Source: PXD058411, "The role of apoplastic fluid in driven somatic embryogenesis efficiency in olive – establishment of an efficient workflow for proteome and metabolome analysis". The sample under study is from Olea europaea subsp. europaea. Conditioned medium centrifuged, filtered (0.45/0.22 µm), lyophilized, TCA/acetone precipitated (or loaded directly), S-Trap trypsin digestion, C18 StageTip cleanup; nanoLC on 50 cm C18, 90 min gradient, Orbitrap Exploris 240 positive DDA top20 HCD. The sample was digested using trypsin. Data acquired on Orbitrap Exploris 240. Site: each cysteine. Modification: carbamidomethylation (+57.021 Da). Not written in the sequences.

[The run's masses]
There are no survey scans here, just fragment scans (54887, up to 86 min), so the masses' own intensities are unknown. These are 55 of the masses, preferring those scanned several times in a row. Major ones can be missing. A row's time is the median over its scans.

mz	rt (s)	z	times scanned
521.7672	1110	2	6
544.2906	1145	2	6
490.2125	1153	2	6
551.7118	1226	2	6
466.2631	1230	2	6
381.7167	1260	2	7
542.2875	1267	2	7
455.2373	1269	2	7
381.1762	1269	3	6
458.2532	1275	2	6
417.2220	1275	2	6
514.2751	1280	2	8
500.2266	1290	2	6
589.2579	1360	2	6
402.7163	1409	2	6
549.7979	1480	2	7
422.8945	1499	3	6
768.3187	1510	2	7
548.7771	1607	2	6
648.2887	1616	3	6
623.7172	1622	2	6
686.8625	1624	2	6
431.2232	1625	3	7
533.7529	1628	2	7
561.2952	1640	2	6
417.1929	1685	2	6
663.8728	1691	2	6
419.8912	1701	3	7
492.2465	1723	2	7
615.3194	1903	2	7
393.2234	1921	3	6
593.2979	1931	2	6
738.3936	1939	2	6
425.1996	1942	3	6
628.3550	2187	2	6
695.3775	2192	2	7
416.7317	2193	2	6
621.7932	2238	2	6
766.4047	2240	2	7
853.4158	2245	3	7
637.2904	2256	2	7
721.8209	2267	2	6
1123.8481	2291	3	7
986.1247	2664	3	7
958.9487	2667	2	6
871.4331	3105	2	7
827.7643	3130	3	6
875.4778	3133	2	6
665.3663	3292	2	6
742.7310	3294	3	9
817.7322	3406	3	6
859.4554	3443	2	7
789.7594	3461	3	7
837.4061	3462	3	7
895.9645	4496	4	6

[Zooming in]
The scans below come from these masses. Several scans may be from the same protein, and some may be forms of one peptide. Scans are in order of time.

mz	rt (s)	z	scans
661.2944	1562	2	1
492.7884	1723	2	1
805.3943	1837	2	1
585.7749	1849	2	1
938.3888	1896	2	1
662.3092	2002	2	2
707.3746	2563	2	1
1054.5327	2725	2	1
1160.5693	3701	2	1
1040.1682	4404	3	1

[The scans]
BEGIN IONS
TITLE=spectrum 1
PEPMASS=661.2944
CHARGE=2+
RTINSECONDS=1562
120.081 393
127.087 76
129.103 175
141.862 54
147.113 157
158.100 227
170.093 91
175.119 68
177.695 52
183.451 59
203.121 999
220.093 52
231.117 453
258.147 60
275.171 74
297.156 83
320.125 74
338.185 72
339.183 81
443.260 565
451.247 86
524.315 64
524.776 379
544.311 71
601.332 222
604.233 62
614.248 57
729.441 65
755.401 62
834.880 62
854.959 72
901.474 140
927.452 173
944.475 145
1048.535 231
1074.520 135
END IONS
Assigned peaks: nothing assigned
Possible peptides: unknown

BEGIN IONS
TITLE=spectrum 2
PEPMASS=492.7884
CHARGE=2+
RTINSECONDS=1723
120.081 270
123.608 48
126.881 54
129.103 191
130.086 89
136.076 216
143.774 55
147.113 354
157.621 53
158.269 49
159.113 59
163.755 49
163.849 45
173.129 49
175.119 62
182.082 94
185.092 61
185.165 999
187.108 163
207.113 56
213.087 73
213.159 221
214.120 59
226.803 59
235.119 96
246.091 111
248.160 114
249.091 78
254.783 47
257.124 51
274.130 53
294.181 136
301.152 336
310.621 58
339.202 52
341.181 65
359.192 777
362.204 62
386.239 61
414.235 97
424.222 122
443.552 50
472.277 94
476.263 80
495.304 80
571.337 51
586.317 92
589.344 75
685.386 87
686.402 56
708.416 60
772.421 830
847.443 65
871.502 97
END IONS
Assigned peaks: 147.113: y1 +K; 359.192: y3 +PD; 472.277: y4 +L; 586.317: y5 +N; 685.386: y6 +V; 772.421: y7 +S; 213.159: b2 +IV; 129.103: y1-H2O; 130.086: y1-NH3; 341.181: y3-H2O; 185.165: a2; 159.113: VS-CO internal; 185.092: PD-CO internal; 187.108: VS internal; 213.087: PD internal; 214.120: VN internal; 301.152: SVN internal; 414.235: SVNL internal
Possible peptides:
#1 IVSVNLPDK (firm)
Source protein: Aldose 1-epimerase (OLEA9_A013152, A0A8S0V4E4)

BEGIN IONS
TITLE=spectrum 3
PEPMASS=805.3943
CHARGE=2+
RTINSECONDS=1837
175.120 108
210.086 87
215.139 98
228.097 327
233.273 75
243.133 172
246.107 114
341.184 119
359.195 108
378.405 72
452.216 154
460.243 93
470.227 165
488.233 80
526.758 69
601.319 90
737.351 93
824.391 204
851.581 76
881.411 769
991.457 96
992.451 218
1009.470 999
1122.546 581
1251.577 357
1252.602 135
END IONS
Assigned peaks: 175.120: y1 +R; 737.351: y6; 824.391: y7 +S; 881.411: y8 +G; 1009.470: y9 +Q; 1122.546: y10 +I; 1251.577: y11 +E; 246.107: b3 +GST; 359.195: b4 +L; 488.233: b5 +E; 601.319: b6 +I; 991.457: y9-H2O; 992.451: y9-NH3; 228.097: b3-H2O; 341.184: b4-H2O; 470.227: b5-H2O; 460.243: a5; 215.139: TL internal; 243.133: LE internal
Possible peptides:
#1 GSTLEIQGSSAQFER (firm)
Source protein: Dirigent protein (OLEA9_A044765, A0A8S0RYY5)

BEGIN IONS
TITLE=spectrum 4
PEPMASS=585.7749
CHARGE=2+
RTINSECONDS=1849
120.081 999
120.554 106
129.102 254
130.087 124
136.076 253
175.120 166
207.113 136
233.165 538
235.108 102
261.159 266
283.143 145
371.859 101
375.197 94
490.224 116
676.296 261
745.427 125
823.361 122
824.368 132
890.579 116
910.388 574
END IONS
Assigned peaks: 375.197: y3 +NNK; 490.224: y4 +D; 676.296: y6 +GE; 823.361: y7 +F; 261.159: b2 +IF; 910.388: b8; 129.102: y1-H2O; 130.087: y1-NH3; 233.165: a2; 207.113: FS-CO internal; 235.108: FS internal; 120.081: Imm-F
Possible peptides:
#1 IFSFGEDNNK (firm)
Source protein: HIPL1 -like (OLEA9_A062383, A0A8S0RKQ5)

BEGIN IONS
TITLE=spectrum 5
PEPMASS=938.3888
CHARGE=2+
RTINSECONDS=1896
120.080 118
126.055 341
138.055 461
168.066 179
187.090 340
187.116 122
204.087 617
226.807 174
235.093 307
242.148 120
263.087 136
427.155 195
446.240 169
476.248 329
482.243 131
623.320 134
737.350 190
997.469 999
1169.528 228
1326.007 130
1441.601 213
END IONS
Assigned peaks: 476.248: y4; 623.320: y5 +F; 737.350: y6 +N; 997.469: y8 +PY; 1169.528: y10 +GD; 263.087: b2 +MM; 235.093: a2; 120.080: Imm-F
Possible peptides:
#1 MMGDGGGTGDPYNFSQNK (good)
Source protein: HIPL1 -like (OLEA9_A062383, A0A8S0RKQ5)

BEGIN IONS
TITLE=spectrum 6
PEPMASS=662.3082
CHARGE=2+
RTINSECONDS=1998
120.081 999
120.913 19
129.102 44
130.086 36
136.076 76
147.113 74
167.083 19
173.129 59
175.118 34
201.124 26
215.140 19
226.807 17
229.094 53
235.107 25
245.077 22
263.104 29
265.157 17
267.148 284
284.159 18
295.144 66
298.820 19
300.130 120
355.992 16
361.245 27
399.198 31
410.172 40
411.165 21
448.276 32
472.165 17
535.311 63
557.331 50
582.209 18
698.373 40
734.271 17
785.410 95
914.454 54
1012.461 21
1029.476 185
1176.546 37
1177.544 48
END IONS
Assigned peaks: 147.113: y1 +K; 361.245: y3 +TI; 448.276: y4 +S; 535.311: y5 +S; 698.373: y6 +Y; 785.410: y7 +S; 914.454: y8 +E; 1029.476: y9 +D; 1176.546: y10 +F; 295.144: b2 +FF; 410.172: b3 +D; 129.102: y1-H2O; 130.086: y1-NH3; 1012.461: y9-NH3; 267.148: a2; 215.140: TI internal; 235.107: FD-CO internal; 245.077: DE internal; 263.104: FD internal; 120.081: Imm-F; 136.076: Imm-Y; 1177.544: y10 iso1
Possible peptides:
#1 FFDESYSSTIK (firm)
Source protein: chitinase (OLEA9_A032682, A0A8S0SIG5)

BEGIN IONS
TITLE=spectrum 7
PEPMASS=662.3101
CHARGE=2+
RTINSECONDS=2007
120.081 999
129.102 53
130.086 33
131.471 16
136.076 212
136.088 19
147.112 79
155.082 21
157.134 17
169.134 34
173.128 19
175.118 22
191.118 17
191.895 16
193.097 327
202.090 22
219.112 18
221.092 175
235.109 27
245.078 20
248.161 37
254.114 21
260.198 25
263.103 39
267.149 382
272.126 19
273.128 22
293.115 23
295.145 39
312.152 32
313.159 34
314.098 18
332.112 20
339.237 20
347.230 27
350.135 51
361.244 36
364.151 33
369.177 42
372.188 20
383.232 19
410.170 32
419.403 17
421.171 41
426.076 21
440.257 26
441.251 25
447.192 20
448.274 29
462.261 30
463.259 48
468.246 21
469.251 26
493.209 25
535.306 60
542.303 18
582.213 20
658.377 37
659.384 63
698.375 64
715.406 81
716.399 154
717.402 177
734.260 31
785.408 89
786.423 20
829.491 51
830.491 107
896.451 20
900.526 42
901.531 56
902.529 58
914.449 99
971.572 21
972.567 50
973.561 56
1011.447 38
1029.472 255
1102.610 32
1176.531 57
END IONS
The same precursor as scan 6 and at about the same time. Recurring here: that scan's y3, y4, y5, y6, y7, y8, y9 and y10.
Assigned peaks: 147.112: y1 +K; 260.198: y2 +I; 361.244: y3 +T; 448.274: y4 +S; 535.306: y5 +S; 698.375: y6 +Y; 785.408: y7 +S; 914.449: y8 +E; 1029.472: y9 +D; 1176.531: y10 +F; 295.145: b2 +FF; 410.170: b3 +D; 129.102: y1-H2O; 130.086: y1-NH3; 896.451: y8-H2O; 1011.447: y9-H2O; 267.149: a2; 235.109: FD-CO internal; 245.078: DE internal; 263.103: FD internal; 120.081: Imm-F; 136.076: Imm-Y
Possible peptides:
#1 FFDESYSSTIK (firm)
Source protein: chitinase (OLEA9_A032682, A0A8S0SIG5)

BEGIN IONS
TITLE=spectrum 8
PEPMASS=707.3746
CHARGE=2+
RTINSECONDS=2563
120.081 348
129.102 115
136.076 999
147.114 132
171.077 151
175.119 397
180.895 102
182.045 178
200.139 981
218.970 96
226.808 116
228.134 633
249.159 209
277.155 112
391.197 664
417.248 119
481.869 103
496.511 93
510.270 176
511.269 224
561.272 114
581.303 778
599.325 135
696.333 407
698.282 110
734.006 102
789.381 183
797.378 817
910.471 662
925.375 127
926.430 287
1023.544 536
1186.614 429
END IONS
Assigned peaks: 175.119: y1 +R; 581.303: y5; 696.333: y6 +N(+0.98); 797.378: y7 +T; 1023.544: y9 +LL; 1186.614: y10 +Y; 228.134: b2 +NL; 391.197: b3 +Y; 200.139: a2; 249.159: LY-CO internal; 277.155: LY internal; 136.076: Imm-Y
Possible peptides:
#1 NLYLLTN(+0.98)SGVYR (firm)
Source protein: HIPL1 -like (OLEA9_A062383, A0A8S0RKQ5)

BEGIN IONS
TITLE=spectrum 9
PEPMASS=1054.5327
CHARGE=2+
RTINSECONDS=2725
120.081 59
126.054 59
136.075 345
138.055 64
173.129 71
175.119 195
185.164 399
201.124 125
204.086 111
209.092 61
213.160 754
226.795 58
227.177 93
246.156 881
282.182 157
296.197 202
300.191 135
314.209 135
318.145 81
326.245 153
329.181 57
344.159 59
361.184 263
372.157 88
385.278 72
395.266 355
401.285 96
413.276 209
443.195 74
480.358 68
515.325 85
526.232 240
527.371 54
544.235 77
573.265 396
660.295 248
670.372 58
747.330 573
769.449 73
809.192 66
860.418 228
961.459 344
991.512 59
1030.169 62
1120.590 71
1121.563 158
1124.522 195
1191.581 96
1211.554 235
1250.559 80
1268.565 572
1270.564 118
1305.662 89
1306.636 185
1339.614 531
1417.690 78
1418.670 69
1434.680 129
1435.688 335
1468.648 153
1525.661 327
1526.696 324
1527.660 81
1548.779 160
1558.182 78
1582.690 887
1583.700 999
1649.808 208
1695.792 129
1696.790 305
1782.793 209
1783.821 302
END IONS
Assigned peaks: 175.119: y1 +R; 246.156: y2 +A; 361.184: y3 +D; 573.265: y5 +PD; 660.295: y6 +S; 747.330: y7 +S; 860.418: y8 +L; 961.459: y9 +T; 1124.522: y10 +Y; 1211.554: y11 +S; 1268.565: y12 +G; 1339.614: y13 +A; 1468.648: y14 +E; 1525.661: y15 +G; 1582.690: y16 +G; 1695.792: y17 +L; 1782.793: y18 +S; 213.160: b2 +VL; 326.245: b3 +L; 413.276: b4 +S; 769.449: b8; 344.159: y3-NH3; 1250.559: y12-H2O; 395.266: b4-H2O; 185.164: a2; 385.278: a4; 173.129: LS-CO internal; 201.124: LS internal; 227.177: LL internal; 296.197: LLS-H2O internal; 314.209: LLS internal; 136.075: Imm-Y; 1583.700: y16 iso1
Possible peptides:
#1 VLLSLGGEAGSYTLSSPDDAR (firm)
Source protein: chitinase (OLEA9_A032682, A0A8S0SIG5)

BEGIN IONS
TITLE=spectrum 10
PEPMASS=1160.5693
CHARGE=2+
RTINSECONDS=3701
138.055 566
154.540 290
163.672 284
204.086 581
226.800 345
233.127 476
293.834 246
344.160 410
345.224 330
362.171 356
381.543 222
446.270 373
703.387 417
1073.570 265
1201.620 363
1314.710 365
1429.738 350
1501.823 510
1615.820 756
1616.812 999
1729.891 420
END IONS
Assigned peaks: 345.224: y3 +GLR; 446.270: y4 +T; 703.387: y6 +WA; 1073.570: y9 +QEI; 1201.620: y10 +Q; 1314.710: y11 +L; 1429.738: y12 +D; 344.160: PYT-H2O internal; 362.171: PYT internal
Possible peptides:
#1 DNPYTIDADLQQEIWATGLR selected as M+1 (good)
Source protein: HIPL1 -like (OLEA9_A062383, A0A8S0RKQ5)

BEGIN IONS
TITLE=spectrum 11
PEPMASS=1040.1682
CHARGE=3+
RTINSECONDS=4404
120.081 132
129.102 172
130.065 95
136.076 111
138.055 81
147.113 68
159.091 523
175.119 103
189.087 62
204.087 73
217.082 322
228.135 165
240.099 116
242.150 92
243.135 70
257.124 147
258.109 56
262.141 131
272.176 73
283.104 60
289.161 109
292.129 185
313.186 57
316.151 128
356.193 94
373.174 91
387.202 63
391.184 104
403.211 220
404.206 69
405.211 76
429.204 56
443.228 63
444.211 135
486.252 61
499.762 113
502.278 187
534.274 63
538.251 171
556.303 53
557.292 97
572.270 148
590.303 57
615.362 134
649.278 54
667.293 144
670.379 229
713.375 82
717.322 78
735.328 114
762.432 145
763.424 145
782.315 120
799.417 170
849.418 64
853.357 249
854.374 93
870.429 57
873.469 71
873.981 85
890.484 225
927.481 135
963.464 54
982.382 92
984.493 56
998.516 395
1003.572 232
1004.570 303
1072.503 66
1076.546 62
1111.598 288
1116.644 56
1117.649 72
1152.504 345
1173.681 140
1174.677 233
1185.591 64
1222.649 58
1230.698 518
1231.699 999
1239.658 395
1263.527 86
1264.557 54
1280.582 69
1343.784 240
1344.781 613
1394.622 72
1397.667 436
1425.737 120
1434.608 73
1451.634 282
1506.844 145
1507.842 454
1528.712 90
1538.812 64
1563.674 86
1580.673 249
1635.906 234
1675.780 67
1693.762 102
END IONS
Assigned peaks: 147.113: y1 +K; 262.141: y2 +D; 391.184: y3 +E; 538.251: y4 +F; 667.293: y5 +E; 782.315: y6 +D; 853.357: y7 +A; 1152.504: y10 +LGE; 1280.582: y11 +Q; 1394.622: y12 +N; 1451.634: y13 +G; 1580.673: y14 +E; 1693.762: y15 +L; 486.252: b4; 557.292: b5 +A; 670.379: b6 +I; 799.417: b7 +E; 927.481: b8 +Q; 998.516: b9 +A; 499.762: b9²⁺; 1111.598: b10 +I; 556.303: b10²⁺; 1239.658: b11 +Q; 1425.737: b12 +W; 713.375: b12²⁺; 1538.812: b13 +L; 129.102: y1-H2O; 373.174: y3-H2O; 649.278: y5-H2O; 1263.527: y11-NH3; 1434.608: y13-NH3; 717.322: y13-H2O²⁺; 1222.649: b11-NH3; 240.099: GEA-H2O internal; 258.109: GEA internal; 313.186: QAI internal; 356.193: NQL internal; 120.081: Imm-F; 159.091: Imm-W
Possible peptides:
#1 KIEDAIEQAIQWLEGNQLGEADEFEDK (firm)
Source protein: Heat shock cognate 70 kDa 2 (OLEA9_A060547, A0A8S0RSC6)

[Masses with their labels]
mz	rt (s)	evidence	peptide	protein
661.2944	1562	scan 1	unassigned	-
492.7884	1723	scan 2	IVSVNLPDK	Aldose 1-epimerase (A0A8S0V4E4)
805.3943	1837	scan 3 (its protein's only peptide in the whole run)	GSTLEIQGSSAQFER	Dirigent protein (A0A8S0RYY5) (rests on one peptide)
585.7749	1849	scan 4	IFSFGEDNNK	HIPL1 -like (A0A8S0RKQ5)
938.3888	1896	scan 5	MMGDGGGTGDPYNFSQNK	HIPL1 -like (A0A8S0RKQ5)
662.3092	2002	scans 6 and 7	FFDESYSSTIK	chitinase (A0A8S0SIG5)
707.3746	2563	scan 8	NLYLLTN(+0.98)SGVYR	HIPL1 -like (A0A8S0RKQ5)
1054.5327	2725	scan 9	VLLSLGGEAGSYTLSSPDDAR	chitinase (A0A8S0SIG5)
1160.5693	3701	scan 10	DNPYTIDADLQQEIWATGLR selected as M+1	HIPL1 -like (A0A8S0RKQ5)
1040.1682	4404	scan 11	KIEDAIEQAIQWLEGNQLGEADEFEDK	Heat shock cognate 70 kDa 2 (A0A8S0RSC6)

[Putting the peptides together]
- Scans 4, 5, 8 and 10: 4 peptides of HIPL1 -like (OLEA9_A062383, A0A8S0RKQ5). These scans cover residues 388-405, 440-459 and 617-638 of its 695 residues.
- Scans 6, 7 and 9: 2 peptides of chitinase (OLEA9_A032682, A0A8S0SIG5). These scans cover residues 100-120 and 281-291 of its 294 residues.